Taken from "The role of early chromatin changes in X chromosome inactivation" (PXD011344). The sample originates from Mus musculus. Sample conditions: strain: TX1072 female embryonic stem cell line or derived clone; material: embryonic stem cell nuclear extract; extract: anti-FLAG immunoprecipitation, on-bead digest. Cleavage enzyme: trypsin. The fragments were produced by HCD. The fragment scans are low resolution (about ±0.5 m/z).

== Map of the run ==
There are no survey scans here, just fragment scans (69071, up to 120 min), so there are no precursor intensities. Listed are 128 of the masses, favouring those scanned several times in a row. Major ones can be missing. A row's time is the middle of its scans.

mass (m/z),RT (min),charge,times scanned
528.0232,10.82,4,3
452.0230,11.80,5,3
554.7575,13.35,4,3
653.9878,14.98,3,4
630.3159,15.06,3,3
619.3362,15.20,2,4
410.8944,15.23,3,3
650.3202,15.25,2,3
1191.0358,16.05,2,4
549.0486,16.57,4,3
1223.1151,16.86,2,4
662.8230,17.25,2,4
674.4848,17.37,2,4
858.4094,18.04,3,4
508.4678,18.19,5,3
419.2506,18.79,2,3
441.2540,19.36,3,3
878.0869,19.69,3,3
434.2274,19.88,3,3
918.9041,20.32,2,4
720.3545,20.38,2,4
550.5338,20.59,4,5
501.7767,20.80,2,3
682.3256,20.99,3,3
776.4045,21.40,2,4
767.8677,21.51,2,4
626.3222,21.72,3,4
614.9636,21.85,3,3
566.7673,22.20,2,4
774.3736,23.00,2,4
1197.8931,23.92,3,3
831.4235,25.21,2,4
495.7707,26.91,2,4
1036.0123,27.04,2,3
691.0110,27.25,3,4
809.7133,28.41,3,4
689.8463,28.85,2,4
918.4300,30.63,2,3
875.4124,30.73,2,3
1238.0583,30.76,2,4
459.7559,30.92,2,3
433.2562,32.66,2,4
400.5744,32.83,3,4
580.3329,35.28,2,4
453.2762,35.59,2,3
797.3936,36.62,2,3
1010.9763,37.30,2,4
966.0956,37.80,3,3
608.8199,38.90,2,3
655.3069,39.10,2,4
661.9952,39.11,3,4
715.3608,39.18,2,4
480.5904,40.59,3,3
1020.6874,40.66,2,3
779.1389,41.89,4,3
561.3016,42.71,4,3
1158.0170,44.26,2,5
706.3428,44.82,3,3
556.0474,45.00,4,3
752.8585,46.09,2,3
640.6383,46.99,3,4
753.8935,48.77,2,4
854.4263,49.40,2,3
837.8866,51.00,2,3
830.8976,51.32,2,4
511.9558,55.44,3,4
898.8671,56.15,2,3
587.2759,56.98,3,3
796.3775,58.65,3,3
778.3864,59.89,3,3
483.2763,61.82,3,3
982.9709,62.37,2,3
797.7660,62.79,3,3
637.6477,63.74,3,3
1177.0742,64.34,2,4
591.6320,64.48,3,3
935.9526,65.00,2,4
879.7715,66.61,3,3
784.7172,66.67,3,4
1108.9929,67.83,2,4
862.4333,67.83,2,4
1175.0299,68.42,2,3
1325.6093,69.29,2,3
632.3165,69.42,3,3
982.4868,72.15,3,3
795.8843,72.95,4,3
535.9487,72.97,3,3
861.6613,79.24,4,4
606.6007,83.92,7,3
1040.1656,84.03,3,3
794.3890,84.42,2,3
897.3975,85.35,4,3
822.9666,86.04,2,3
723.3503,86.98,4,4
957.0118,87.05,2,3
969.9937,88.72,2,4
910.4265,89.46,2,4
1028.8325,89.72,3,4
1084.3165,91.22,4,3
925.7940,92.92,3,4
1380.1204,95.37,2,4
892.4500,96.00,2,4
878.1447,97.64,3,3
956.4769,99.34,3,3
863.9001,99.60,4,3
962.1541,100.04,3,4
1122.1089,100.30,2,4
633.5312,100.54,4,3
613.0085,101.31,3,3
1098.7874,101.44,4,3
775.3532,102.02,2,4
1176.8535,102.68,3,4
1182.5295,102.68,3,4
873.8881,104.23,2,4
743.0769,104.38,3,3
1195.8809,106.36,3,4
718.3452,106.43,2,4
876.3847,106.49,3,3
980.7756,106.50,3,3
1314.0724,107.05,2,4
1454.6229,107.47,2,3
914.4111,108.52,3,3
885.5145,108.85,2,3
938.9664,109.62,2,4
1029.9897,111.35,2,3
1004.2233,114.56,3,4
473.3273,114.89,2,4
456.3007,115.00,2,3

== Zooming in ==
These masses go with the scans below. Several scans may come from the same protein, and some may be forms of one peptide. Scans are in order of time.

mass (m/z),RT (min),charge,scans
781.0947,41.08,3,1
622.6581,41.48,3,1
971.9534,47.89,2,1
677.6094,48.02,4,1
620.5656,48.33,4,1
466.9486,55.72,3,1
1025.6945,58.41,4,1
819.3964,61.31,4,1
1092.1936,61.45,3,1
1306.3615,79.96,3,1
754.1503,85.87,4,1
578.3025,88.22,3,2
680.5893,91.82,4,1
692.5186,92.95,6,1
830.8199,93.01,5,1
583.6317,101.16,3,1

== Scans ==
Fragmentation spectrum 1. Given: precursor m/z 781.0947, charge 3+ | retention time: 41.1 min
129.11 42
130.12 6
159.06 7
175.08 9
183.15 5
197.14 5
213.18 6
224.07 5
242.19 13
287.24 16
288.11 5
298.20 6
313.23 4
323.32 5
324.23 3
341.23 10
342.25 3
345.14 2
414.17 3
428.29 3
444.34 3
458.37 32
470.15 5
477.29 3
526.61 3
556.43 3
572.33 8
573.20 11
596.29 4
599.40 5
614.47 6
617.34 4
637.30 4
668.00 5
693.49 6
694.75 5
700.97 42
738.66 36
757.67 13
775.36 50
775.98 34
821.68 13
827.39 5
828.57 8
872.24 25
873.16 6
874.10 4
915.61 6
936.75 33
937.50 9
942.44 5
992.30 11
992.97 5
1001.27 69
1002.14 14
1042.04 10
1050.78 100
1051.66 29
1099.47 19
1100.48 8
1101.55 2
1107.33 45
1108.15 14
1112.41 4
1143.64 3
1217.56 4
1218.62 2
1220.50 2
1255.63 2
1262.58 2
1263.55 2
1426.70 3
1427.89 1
Matches:
#1 KLVEETKQLELDLNDERLR | 0.99
Annotation:
m/z 1050.78: y17++
m/z 1001.27: y16++
m/z 775.36: precursor-H2O+++
m/z 1107.33: y18++
m/z 700.97: y17+++
m/z 738.66: y18+++
m/z 936.75: y15++
m/z 458.37: y7++
m/z 872.24: y14++
m/z 287.24: y4++
m/z 757.67: y12++
m/z 242.19: b2
m/z 821.68: y13++
m/z 573.20: y4
m/z 992.30: y16-H2O++ or y16-NH3++
m/z 1042.04: y17-NH3++ or y17-H2O++
m/z 341.23: b3
m/z 175.08: y1
m/z 572.33: y9++
m/z 828.57: b7
m/z 915.61: y7
m/z 693.49: y11++
m/z 224.07: b2-H2O
m/z 323.32: b3-H2O
m/z 599.40: b5
m/z 827.39: b14++
m/z 470.15: b4
m/z 313.23: a3
m/z 444.34: y3
m/z 1143.64: y9
m/z 1426.70: b12
m/z 1255.63: y10-NH3
m/z 1427.89: b12 isotope

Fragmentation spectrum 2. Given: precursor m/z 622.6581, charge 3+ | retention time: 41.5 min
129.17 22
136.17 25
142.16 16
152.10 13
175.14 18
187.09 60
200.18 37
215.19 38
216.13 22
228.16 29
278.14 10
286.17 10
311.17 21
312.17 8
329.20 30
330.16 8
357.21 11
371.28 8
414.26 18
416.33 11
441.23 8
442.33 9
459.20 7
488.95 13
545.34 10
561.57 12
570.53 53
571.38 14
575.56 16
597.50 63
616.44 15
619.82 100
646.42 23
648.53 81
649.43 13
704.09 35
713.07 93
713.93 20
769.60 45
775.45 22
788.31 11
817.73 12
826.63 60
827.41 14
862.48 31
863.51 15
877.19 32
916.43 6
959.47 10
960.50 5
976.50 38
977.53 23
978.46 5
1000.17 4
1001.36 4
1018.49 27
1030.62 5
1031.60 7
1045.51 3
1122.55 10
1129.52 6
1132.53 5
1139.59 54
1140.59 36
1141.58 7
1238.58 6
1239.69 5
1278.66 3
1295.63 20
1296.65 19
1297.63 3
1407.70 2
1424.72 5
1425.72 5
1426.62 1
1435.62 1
Matches:
#1 LTNLEGVYNSETEKLR | 0.99
Annotation:
m/z 619.82: y10++
m/z 713.07: y12++
m/z 648.53: y11++
m/z 187.09: a2
m/z 826.63: y14++
m/z 1139.59: y9
m/z 570.53: y9++
m/z 769.60: y13++
m/z 215.19: b2
m/z 976.50: y8
m/z 1140.59: y9 isotope
m/z 877.19: y15++
m/z 862.48: y7
m/z 329.20: b3
m/z 136.17: imm Y
m/z 646.42: y5
m/z 977.53: y8 isotope
m/z 775.45: y6
m/z 311.17: b3-H2O
m/z 1295.63: y11
m/z 1296.65: y11 isotope
m/z 175.14: y1
m/z 863.51: y7 isotope
m/z 488.95: y8++
m/z 416.33: y3
m/z 959.47: y8-NH3
m/z 545.34: y4
m/z 286.17: b5++
m/z 1122.55: y9-NH3
m/z 442.33: b4
m/z 1238.58: y10
m/z 1424.72: y12
m/z 960.50: y8-NH3 isotope
m/z 1425.72: y12 isotope
m/z 1239.69: y10 isotope
m/z 1278.66: y11-NH3
m/z 1407.70: y12-NH3

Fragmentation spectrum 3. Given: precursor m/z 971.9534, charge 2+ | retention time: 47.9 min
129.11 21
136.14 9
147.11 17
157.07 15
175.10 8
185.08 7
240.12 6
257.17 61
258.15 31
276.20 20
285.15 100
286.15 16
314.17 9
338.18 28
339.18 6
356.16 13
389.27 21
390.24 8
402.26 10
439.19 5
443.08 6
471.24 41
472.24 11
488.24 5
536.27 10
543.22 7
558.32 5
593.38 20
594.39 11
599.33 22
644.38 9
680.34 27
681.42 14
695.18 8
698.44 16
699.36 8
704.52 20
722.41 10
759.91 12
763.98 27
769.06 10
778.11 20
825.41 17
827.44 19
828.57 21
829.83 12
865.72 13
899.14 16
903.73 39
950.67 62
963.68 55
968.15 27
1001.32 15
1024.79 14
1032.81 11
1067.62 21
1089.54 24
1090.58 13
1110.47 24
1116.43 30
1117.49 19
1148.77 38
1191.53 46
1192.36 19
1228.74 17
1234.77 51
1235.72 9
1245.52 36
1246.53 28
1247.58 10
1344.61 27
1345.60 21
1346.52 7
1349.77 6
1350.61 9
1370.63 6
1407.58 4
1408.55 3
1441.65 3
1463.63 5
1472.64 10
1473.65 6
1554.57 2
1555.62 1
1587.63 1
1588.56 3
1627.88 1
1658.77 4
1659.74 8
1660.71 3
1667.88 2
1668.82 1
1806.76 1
Matches:
#1 HFADKVEYQCEGFLEK | 0.99
Annotation:
m/z 285.15: b2
m/z 257.17: a2
m/z 471.24: b4
m/z 903.73: y15++
m/z 1245.52: y10
m/z 1116.43: y9
m/z 1246.53: y10 isotope
m/z 338.18: b3-H2O
m/z 1344.61: y11
m/z 680.34: b6-H2O
m/z 599.33: b5
m/z 1345.60: y11 isotope
m/z 129.11: y1-H2O
m/z 389.27: y3
m/z 593.38: y5
m/z 276.20: y2
m/z 827.44: b7
m/z 1117.49: y9 isotope
m/z 825.41: y7
m/z 147.11: y1
m/z 698.44: b6
m/z 899.14: b15++
m/z 356.16: b3
m/z 829.83: y14++
m/z 472.24: b4 isotope
m/z 722.41: y6
m/z 536.27: y4
m/z 1472.64: y12
m/z 136.14: imm Y
m/z 1350.61: b11
m/z 699.36: b6 isotope
m/z 1473.65: y12 isotope
m/z 443.08: a4
m/z 1407.58: b12
m/z 1658.77: y14
m/z 1408.55: b12 isotope
m/z 1554.57: b13
m/z 1667.88: b14
m/z 1668.82: b14 isotope
m/z 1555.62: b13 isotope

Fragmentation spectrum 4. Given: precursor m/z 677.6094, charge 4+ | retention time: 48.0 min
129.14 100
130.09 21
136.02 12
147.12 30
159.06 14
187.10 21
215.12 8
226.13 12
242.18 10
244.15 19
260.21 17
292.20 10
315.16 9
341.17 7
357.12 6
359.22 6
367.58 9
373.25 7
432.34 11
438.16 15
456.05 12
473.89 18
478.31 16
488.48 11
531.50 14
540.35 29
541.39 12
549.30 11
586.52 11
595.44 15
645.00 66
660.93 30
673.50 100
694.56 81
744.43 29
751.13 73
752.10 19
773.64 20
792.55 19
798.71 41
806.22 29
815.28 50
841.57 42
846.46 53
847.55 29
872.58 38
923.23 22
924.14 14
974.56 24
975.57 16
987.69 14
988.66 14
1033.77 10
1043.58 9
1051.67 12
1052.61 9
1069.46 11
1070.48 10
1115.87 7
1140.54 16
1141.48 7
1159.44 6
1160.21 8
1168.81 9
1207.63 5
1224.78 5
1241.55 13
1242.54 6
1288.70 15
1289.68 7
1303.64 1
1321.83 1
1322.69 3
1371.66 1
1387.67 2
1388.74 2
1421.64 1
Matches:
#1 ADKYKQETDQLVSNLKEENTLLK | 0.99
Annotation:
m/z 129.14: y1-H2O
m/z 673.50: precursor-H2O++++
m/z 694.56: y12++
m/z 751.13: y13++
m/z 645.00: y11++
m/z 846.46: y7
m/z 815.28: y14++
m/z 841.57: y21+++
m/z 798.71: y20+++
m/z 872.58: y15++
m/z 660.93: b11++
m/z 147.12: y1
m/z 540.35: b9++
m/z 847.55: y7 isotope
m/z 974.56: y8
m/z 923.23: y16++
m/z 187.10: b2
m/z 473.89: b12+++ or b8-H2O++
m/z 260.21: y2
m/z 478.31: b4
m/z 975.57: y8 isotope
m/z 1288.70: y11
m/z 159.06: a2
m/z 987.69: y17++
m/z 136.02: imm Y
m/z 1051.67: y18++ or b18-H2O++
m/z 432.34: b7++
m/z 242.18: y2-H2O
m/z 315.16: b3
m/z 1289.68: y11 isotope
m/z 373.25: y3
m/z 1115.87: y19++
m/z 359.22: y6++
m/z 1207.63: b10
m/z 1224.78: b21++
m/z 1387.67: y12
m/z 1388.74: y12 isotope
m/z 1303.64: b11-NH3

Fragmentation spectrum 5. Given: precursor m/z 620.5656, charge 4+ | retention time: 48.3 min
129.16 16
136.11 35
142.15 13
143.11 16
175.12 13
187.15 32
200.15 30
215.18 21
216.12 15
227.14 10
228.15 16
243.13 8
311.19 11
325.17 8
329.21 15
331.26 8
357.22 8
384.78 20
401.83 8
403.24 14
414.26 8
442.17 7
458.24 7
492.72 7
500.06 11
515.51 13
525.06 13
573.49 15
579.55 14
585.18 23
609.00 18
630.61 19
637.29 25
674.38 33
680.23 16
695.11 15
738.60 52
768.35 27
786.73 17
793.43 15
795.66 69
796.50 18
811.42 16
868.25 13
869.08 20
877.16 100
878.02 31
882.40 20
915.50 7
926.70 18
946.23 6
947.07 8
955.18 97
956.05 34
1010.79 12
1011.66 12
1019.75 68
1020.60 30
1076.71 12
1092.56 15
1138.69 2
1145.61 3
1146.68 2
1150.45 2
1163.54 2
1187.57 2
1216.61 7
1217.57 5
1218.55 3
Compared with scan 2, this peptide measures about 613.28 Da heavier. Shared peaks include scan 2's b2, b3, b4 and y1. Moved by the same mass, divided by the ion's charge: scan 2's y8++ to 795.66 (y13++ here), y9++ to 877.16 (y14++ here), y10++ to 926.70 (y15++ here), y11++ to 955.18 (y16++ here), y12++ to 1019.75 (y17++ here).
Matches:
#1 LTNLEGVYNSETEKLRNDVER | 0.99
Annotation:
m/z 877.16: y14++
m/z 955.18: y16++
m/z 795.66: y13++
m/z 1019.75: y17++
m/z 738.60: y12++
m/z 136.11: imm Y
m/z 187.15: a2
m/z 637.29: y16+++
m/z 585.18: y14+++
m/z 215.18: b2
m/z 630.61: y10++
m/z 926.70: y15++
m/z 680.23: y17+++
m/z 695.11: y11++
m/z 329.21: b3
m/z 403.24: y3
m/z 175.12: y1
m/z 515.51: y8++
m/z 311.19: b3-H2O
m/z 414.26: a4
m/z 442.17: b4
m/z 492.72: y12+++
m/z 915.50: b16-H2O++

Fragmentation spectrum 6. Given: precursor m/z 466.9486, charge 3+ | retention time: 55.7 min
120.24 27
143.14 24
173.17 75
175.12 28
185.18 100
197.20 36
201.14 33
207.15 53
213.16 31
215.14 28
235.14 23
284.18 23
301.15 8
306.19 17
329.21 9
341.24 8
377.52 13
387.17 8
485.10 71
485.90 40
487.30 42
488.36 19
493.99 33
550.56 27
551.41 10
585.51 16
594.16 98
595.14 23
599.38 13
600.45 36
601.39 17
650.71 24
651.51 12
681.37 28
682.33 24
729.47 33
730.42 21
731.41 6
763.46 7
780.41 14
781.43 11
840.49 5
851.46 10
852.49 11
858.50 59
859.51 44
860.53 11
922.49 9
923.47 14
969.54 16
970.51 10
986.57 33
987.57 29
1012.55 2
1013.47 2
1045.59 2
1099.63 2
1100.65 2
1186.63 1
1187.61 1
Matches:
#1 VLSLQEEIAKLR | 0.99
Annotation:
m/z 185.18: a2
m/z 594.16: y10++
m/z 858.50: y7
m/z 207.15: b4++
m/z 487.30: y4
m/z 600.45: y5
m/z 493.99: y8++
m/z 729.47: y6
m/z 986.57: y8
m/z 213.16: b2
m/z 175.12: y1
m/z 550.56: y9++
m/z 650.71: y11++
m/z 601.39: y5 isotope
m/z 969.54: y8-NH3
m/z 970.51: y8-NH3 isotope
m/z 840.49: y7-H2O
m/z 1099.63: y9
m/z 1186.63: y10
m/z 1187.61: y10 isotope

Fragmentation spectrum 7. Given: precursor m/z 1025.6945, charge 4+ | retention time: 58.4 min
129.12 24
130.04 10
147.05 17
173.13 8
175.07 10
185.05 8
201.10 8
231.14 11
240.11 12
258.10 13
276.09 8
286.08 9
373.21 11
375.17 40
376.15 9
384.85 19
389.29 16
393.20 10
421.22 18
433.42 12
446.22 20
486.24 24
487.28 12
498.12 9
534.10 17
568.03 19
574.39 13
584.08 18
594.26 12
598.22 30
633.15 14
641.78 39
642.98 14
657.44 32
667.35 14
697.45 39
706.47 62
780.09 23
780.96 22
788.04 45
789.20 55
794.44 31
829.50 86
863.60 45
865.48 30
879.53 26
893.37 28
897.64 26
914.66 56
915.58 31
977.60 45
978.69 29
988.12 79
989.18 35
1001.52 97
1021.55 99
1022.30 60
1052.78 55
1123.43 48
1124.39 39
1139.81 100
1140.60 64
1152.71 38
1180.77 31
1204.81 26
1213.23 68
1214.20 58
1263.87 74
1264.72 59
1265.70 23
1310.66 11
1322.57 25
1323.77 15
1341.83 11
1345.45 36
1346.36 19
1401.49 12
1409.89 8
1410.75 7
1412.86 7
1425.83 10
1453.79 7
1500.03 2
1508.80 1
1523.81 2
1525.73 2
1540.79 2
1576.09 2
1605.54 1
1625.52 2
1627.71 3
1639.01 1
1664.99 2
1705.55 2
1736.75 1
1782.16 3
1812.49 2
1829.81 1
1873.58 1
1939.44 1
Matches: none found

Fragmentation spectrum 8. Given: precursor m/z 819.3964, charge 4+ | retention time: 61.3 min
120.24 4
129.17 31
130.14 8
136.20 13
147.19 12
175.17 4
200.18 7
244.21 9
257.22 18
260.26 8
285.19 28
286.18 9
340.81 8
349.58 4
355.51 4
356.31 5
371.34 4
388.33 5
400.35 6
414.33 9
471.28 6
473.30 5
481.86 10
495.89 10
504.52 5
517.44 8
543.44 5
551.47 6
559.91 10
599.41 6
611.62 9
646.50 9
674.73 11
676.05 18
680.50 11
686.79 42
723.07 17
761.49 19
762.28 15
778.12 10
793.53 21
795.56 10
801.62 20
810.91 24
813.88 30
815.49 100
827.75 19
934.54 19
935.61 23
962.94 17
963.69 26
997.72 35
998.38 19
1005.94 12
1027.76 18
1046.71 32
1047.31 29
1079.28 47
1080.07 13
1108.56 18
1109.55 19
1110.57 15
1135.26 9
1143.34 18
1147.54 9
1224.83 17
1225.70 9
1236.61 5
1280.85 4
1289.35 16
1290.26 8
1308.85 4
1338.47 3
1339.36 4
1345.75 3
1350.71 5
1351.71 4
Relative to scan 3, this peptide measures about 1331.66 Da heavier. The peaks in common include scan 3's b2, b3, b4, b5 and y1.
Matches:
#1 HFADKVEYQCEGFLEKNKDTVFEEQIK | 0.99
Annotation:
m/z 1079.28: y18++
m/z 997.72: y25+++
m/z 1046.71: y26+++
m/z 129.17: y1-H2O
m/z 285.19: b2
m/z 935.61: y23+++
m/z 793.53: y6
m/z 934.54: y15++
m/z 257.22: a2
m/z 1143.34: y19++
m/z 1108.56: y9
m/z 676.05: b11++ or y11++
m/z 1027.76: y17++
m/z 1224.83: y20++
m/z 962.94: b16++ or y16++
m/z 1289.35: y21++
m/z 136.20: imm Y
m/z 147.19: y1
m/z 680.50: b6-H2O or b17+++
m/z 559.91: b9++
m/z 778.12: b13++
m/z 495.89: b8++
m/z 611.62: b10++
m/z 646.50: y5
m/z 414.33: b7++
m/z 517.44: y4
m/z 260.26: y2
m/z 471.28: b4
m/z 599.41: b5
m/z 356.31: b3
m/z 388.33: y3
m/z 1236.61: y10
m/z 371.34: y3-NH3
m/z 120.24: imm F

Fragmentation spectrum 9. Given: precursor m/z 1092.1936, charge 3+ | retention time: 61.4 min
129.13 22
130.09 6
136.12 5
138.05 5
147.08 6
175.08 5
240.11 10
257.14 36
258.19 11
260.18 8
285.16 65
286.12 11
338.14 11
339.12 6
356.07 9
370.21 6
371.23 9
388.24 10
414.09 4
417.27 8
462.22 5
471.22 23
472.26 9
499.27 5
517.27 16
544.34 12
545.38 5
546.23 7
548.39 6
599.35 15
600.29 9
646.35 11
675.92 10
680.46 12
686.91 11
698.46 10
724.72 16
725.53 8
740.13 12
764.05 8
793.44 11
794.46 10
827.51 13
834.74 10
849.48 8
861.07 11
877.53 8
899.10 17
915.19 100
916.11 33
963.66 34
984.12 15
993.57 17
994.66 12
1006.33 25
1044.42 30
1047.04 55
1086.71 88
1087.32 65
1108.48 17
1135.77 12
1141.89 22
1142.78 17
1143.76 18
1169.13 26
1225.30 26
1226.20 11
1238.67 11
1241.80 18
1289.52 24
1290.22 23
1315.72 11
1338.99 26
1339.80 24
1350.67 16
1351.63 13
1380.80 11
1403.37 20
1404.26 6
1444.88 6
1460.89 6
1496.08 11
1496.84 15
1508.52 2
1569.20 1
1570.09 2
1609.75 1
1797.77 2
The same neutral mass as scan 8, in a different charge state and at about the same time. Recurring here: scan 8's y1, y2, y3, y4, y5, y6, y9 and y21++.
Matches:
#1 HFADKVEYQCEGFLEKNKDTVFEEQIK | 0.99
Annotation:
m/z 285.16: b2
m/z 257.14: a2
m/z 1338.99: y22++
m/z 1289.52: y21++
m/z 471.22: b4
m/z 1141.89: b19++
m/z 129.13: y1-H2O
m/z 1241.80: b21++
m/z 1108.48: y9
m/z 993.57: y8
m/z 899.10: b15++
m/z 517.27: y4
m/z 1350.67: y11 or b11
m/z 599.35: b5
m/z 827.51: b7
m/z 994.66: y8 isotope
m/z 680.46: b6-H2O or b17+++
m/z 740.13: y12++
m/z 646.35: y5
m/z 793.44: y6
m/z 338.14: b3-H2O
m/z 861.07: y14++
m/z 1496.08: y25++
m/z 388.24: y3
m/z 834.74: b14++
m/z 698.46: b6
m/z 675.92: b11++ or y11++
m/z 472.26: b4 isotope
m/z 356.07: b3
m/z 371.23: y3-NH3
m/z 260.18: y2
m/z 370.21: y3-H2O
m/z 147.08: y1
m/z 499.27: y4-H2O
m/z 136.12: imm Y
m/z 414.09: b7++

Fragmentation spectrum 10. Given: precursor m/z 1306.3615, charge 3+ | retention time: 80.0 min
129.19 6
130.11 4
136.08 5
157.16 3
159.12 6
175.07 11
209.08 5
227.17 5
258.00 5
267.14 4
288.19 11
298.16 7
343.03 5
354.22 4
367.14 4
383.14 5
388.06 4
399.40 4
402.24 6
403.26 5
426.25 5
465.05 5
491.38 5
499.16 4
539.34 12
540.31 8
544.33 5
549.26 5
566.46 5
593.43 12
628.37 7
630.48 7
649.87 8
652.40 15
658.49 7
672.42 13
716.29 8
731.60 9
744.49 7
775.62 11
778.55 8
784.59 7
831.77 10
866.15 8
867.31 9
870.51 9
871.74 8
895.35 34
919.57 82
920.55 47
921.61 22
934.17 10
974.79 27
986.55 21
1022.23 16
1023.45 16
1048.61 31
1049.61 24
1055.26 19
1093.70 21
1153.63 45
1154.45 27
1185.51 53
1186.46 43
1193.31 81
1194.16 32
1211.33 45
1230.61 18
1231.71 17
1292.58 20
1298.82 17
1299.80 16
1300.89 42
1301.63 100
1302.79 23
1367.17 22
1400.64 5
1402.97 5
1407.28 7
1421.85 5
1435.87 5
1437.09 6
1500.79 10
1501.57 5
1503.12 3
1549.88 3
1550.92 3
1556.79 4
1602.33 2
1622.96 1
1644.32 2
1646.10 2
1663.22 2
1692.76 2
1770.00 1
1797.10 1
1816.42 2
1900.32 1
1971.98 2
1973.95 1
Matches:
#1 TGELPHLRNPDILVGENDLTALSYLHEPAVLHNLR | 0.99
Annotation:
m/z 1301.63: b24-NH3++ or b24-H2O++
m/z 919.57: y8
m/z 1185.51: b22++ or y10
m/z 920.55: y8 isotope
m/z 1048.61: y9
m/z 1049.61: y9 isotope
m/z 1367.17: b25++
m/z 1230.61: b11
m/z 1231.71: b11 isotope
m/z 1298.82: y11
m/z 1299.80: y11 isotope
m/z 652.40: y5
m/z 672.42: b12++
m/z 593.43: y10++
m/z 539.34: y4
m/z 175.07: y1
m/z 288.19: y2
m/z 831.77: y14++
m/z 731.60: y12++
m/z 867.31: y15++
m/z 649.87: y11++ or y17+++
m/z 778.55: b14++
m/z 159.12: b2
m/z 402.24: y3
m/z 383.14: b4-H2O
m/z 136.08: imm Y
m/z 157.16: y1-H2O

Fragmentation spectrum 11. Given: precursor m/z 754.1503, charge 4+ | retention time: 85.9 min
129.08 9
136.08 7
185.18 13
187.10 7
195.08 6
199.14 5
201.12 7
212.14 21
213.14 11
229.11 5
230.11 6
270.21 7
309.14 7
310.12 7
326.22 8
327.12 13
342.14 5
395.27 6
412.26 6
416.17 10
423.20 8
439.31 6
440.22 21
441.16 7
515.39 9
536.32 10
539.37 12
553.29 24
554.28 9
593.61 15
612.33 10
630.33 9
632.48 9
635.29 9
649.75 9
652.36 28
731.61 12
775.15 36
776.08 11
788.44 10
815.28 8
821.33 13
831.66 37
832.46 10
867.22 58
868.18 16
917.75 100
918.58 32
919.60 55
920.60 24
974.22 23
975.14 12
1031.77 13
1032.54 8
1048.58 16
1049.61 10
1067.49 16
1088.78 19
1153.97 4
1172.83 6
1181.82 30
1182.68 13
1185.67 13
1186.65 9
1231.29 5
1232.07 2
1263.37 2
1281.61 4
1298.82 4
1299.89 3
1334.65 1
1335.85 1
Compared with scan 10, the neutral mass is about 903.49 Da lighter. Recurring here: scan 10's y4, y8, y9, y10++, y11, y12++, y14++ and y15++. Shifted by that mass: scan 10's b11 to 327.12 (b3 here).
Matches:
#1 NPDILVGENDLTALSYLHEPAVLHNLR | 0.99
Annotation:
m/z 917.75: y16++
m/z 867.22: y15++
m/z 919.60: y8
m/z 831.66: y14++
m/z 775.15: y13++
m/z 1181.82: y21++ or b22++
m/z 652.36: y5 or b6
m/z 920.60: y8 isotope
m/z 553.29: b5
m/z 974.22: y17++
m/z 440.22: b4
m/z 212.14: b2
m/z 1088.78: y19++
m/z 1048.58: y9
m/z 1067.49: b10
m/z 593.61: y10++
m/z 1031.77: y18++
m/z 1185.67: y10
m/z 327.12: b3
m/z 821.33: y22+++ or b8-NH3
m/z 539.37: y4
m/z 731.61: y12++
m/z 1049.61: y9 isotope
m/z 536.32: b5-NH3
m/z 612.33: y16+++
m/z 649.75: y17+++ or y11++
m/z 635.29: b6-NH3 or y5-NH3
m/z 1186.65: y10 isotope
m/z 554.28: b5 isotope
m/z 423.20: b4-NH3
m/z 441.16: b4 isotope
m/z 310.12: b3-NH3
m/z 309.14: b3-H2O
m/z 136.08: imm Y
m/z 195.08: b2-NH3
m/z 1231.29: y22++
m/z 1298.82: y11
m/z 1281.61: b12
m/z 1299.89: y11 isotope
m/z 1334.65: b13-H2O

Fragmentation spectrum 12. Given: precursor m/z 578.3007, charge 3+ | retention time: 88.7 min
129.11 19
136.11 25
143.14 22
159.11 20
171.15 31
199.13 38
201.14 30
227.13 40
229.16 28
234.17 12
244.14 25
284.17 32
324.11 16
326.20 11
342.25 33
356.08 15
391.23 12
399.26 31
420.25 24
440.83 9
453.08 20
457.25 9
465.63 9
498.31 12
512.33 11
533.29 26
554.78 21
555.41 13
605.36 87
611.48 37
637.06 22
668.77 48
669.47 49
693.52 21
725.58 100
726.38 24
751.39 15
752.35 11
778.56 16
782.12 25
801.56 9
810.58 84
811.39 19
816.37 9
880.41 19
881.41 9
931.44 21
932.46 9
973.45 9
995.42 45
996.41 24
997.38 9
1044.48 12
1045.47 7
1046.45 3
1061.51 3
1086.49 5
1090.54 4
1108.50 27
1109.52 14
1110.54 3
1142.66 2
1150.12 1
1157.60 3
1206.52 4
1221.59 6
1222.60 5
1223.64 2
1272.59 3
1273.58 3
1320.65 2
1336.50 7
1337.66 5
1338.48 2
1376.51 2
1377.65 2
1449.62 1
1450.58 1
Matches:
#1 LGILDLLDEECKM[Oxidation]PK | 0.99
Annotation:
m/z 725.58: y12++
m/z 810.58: y14++
m/z 668.77: y11++
m/z 995.42: y8
m/z 227.13: y2-NH3
m/z 199.13: b4++
m/z 611.48: y10++
m/z 284.17: b3
m/z 171.15: b2
m/z 1108.50: y9
m/z 244.14: y2
m/z 782.12: y13++
m/z 996.41: y8 isotope
m/z 143.14: a2
m/z 554.78: y9++
m/z 129.11: y1-H2O
m/z 880.41: y7
m/z 751.39: y6
m/z 1109.52: y9 isotope
m/z 391.23: y3
m/z 498.31: y8++
m/z 512.33: b5
m/z 881.41: y7 isotope
m/z 440.83: y7++
m/z 801.56: y14-H2O++
m/z 1336.50: y11
m/z 1221.59: y10
m/z 1337.66: y11 isotope
m/z 1222.60: y10 isotope
m/z 1090.54: y9-H2O
m/z 1449.62: y12

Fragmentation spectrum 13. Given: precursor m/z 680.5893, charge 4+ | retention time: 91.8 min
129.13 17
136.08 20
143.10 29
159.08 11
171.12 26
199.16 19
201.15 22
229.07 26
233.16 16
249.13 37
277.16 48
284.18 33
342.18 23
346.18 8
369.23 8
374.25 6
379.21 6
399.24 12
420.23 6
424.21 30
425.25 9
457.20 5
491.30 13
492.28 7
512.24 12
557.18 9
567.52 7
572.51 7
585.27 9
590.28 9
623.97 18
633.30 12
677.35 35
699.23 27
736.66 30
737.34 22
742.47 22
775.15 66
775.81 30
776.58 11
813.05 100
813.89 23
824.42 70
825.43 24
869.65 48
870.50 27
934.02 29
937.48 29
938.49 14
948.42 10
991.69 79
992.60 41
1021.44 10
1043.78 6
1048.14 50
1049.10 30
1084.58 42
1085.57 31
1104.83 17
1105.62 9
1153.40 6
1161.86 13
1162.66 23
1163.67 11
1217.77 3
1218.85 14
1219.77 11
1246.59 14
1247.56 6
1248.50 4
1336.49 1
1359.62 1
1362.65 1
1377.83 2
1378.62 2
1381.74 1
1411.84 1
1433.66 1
Relative to scan 12, the neutral mass is about 986.45 Da heavier. Shared peaks include that scan's b2, b3 and b5. Moved by the same mass, divided by the ion's charge: that scan's y3 to 1377.83 (y12 here), y7++ to 934.02 (y16++ here), y8++ to 991.69 (y17++ here), y9++ to 1048.14 (y18++ here), y10++ to 1104.83 (y19++ here).
Matches:
#1 LGILDLLDEECKMPKGTDDTWAQK | 0.99
Annotation:
m/z 813.05: y21+++
m/z 991.69: y17++
m/z 775.15: y20+++
m/z 1048.14: y18++
m/z 869.65: y15++ or y23+++
m/z 284.18: b3
m/z 143.10: a2
m/z 934.02: y16++
m/z 699.23: y18+++
m/z 171.12: b2
m/z 737.34: b13++
m/z 623.97: y11++
m/z 129.13: y1-H2O
m/z 1104.83: y19++
m/z 1246.59: y11
m/z 1218.85: y21++
m/z 1161.86: y20++
m/z 633.30: y5
m/z 512.24: b5
m/z 159.08: imm W
m/z 1021.44: y9
m/z 346.18: y3
m/z 1247.56: y11 isotope
m/z 1043.78: b19++
m/z 379.21: b4-H2O
m/z 1377.83: y12

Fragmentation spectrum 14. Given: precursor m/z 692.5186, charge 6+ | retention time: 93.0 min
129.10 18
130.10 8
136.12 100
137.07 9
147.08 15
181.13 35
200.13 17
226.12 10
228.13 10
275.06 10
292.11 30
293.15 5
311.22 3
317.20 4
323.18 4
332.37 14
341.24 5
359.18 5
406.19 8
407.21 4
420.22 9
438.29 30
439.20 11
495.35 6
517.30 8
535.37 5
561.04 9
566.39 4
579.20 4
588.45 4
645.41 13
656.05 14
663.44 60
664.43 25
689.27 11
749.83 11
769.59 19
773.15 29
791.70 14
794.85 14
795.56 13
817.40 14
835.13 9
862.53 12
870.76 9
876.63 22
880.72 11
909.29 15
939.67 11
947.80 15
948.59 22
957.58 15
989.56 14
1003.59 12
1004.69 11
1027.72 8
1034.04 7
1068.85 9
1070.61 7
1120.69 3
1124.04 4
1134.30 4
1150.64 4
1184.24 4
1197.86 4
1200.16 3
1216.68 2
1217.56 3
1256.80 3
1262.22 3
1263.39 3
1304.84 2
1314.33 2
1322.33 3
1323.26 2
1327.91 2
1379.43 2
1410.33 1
Matches:
#1 YQNLLNEFSRLEERYDDLKEEMTLMLNVPKPGHK | 0.90
Annotation:
m/z 136.12: imm Y
m/z 663.44: y6
m/z 292.11: b2
m/z 438.29: y4
m/z 664.43: y6 isotope
m/z 876.63: y8
m/z 129.10: y1-H2O
m/z 147.08: y1
m/z 656.05: y17+++
m/z 332.37: y6++
m/z 989.56: y9
m/z 645.41: y6-H2O
m/z 862.53: y15++
m/z 939.67: b22+++
m/z 439.20: y4 isotope
m/z 275.06: b2-NH3
m/z 420.22: y4-H2O
m/z 561.04: y10++
m/z 406.19: b3
m/z 495.35: y9++
m/z 341.24: y3
m/z 566.39: y5
m/z 323.18: y3-H2O
m/z 1120.69: y10
m/z 1322.33: y22++
m/z 1216.68: y11-NH3

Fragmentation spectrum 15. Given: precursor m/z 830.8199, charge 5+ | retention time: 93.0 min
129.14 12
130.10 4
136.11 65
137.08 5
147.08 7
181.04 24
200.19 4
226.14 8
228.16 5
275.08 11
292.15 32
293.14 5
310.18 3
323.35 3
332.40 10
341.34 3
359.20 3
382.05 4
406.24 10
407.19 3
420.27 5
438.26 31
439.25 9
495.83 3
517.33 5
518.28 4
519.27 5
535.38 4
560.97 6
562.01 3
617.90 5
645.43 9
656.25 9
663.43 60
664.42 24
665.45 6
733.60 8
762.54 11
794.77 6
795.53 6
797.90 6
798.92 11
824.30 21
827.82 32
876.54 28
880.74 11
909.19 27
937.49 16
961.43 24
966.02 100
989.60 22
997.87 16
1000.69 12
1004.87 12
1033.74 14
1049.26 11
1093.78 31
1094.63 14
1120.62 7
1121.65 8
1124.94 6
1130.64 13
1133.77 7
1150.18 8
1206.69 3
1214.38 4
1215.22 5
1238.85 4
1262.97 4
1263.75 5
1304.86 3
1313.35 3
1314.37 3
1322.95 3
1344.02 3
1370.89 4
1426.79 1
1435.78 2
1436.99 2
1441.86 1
The same neutral mass as scan 14, in a different charge state and at about the same time. Recurring here: scan 14's y3, y4, y6, y6++, y8, y9, y10 and y10++.
Matches:
#1 YQNLLNEFSRLEERYDDLKEEMTLMLNVPKPGHK | 0.90
Annotation:
m/z 136.11: imm Y
m/z 663.43: y6
m/z 292.15: b2
m/z 438.26: y4
m/z 1093.78: b17++
m/z 876.54: y8
m/z 664.42: y6 isotope
m/z 989.60: y9
m/z 129.14: y1-H2O
m/z 762.54: y7
m/z 275.08: b2-NH3
m/z 406.24: b3
m/z 332.40: y6++
m/z 439.25: y4 isotope
m/z 645.43: y6-H2O
m/z 1150.18: b18++
m/z 733.60: y13++
m/z 1120.62: y10
m/z 147.08: y1
m/z 560.97: y10++
m/z 797.90: y14++
m/z 519.27: b4
m/z 420.27: y4-H2O
m/z 341.34: y3
m/z 407.19: b3 isotope

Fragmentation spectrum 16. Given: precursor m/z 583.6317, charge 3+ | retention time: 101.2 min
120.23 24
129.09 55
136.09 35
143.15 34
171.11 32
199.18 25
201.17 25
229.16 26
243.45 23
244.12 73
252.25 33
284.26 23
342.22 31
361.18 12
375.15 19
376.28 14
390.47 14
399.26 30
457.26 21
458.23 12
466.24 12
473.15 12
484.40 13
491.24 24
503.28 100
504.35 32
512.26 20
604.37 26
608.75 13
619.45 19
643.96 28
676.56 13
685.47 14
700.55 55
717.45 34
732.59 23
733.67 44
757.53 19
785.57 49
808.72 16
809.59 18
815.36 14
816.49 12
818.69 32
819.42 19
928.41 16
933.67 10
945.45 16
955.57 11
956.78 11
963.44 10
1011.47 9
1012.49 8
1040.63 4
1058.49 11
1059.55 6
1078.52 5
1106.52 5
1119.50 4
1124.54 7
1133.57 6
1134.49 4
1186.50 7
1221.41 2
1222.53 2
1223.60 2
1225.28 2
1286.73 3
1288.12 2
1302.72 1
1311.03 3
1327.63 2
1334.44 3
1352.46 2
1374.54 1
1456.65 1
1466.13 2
Compared with scan 12, this peptide measures about 15.99 Da heavier. Recurring here: that scan's b2, b3, b4++, b5 and y2. Moved by the same mass, divided by the ion's charge: scan 12's y8 to 1011.47, y9 to 1124.54, y10++ to 619.45, y11 to 1352.46, y12++ to 733.67.
Matches:
#1 LGILDLLDEEC[Dioxidation]KMPK | 0.80
#2 other | 0.20
Annotation:
m/z 503.28: y4
m/z 244.12: y2
m/z 129.09: y1-H2O
m/z 733.67: y12++
m/z 143.15: a2
m/z 252.25: y4++
m/z 504.35: y4 isotope
m/z 818.69: y14++
m/z 171.11: b2
m/z 199.18: b4++
m/z 284.26: b3
m/z 512.26: b5
m/z 619.45: y10++
m/z 375.15: y3
m/z 809.59: y14-H2O++
m/z 484.40: a5
m/z 1011.47: y8
m/z 1124.54: y9
m/z 1106.52: y9-H2O
m/z 1352.46: y11
m/z 1374.54: b12

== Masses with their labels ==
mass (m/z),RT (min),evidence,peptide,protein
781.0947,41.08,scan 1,KLVEETKQLELDLNDERLR,Myo5a
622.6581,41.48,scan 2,LTNLEGVYNSETEKLR,Myo5a
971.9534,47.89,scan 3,HFADKVEYQCEGFLEK,Myo5a
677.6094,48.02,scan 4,ADKYKQETDQLVSNLKEENTLLK,Myo5a
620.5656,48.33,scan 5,LTNLEGVYNSETEKLRNDVER,Myo5a
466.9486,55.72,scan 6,VLSLQEEIAKLR,Myo5a
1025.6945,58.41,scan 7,no label,-
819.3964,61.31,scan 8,HFADKVEYQCEGFLEKNKDTVFEEQIK,Myo5a
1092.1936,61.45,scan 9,HFADKVEYQCEGFLEKNKDTVFEEQIK,Myo5a
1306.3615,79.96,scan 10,TGELPHLRNPDILVGENDLTALSYLHEPAVLHNLR,Myo5a
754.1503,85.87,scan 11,NPDILVGENDLTALSYLHEPAVLHNLR,Myo5a
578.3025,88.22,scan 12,LGILDLLDEECKM[Oxidation]PK,Myo5a
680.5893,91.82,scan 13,LGILDLLDEECKMPKGTDDTWAQK,Myo5a
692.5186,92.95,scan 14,YQNLLNEFSRLEERYDDLKEEMTLMLNVPKPGHK,Myo5a
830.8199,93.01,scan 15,YQNLLNEFSRLEERYDDLKEEMTLMLNVPKPGHK,Myo5a
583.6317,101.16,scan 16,LGILDLLDEEC[Dioxidation]KMPK (uncertain),"Myo5a, if the peptide is right"

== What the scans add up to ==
- Scans 1, 2, 3, 4, 5, 6, 8, 9, 10, 11, 12, 13, 14 and 15: 12 peptides of Unconventional myosin-Va (Myo5a, Q99104). These scans cover residues 56-90, 503-526, 552-578, 950-970, 985-996, 1013-1035 and 1059-1111 of its 1853 residues. Scan 16 may belong here too.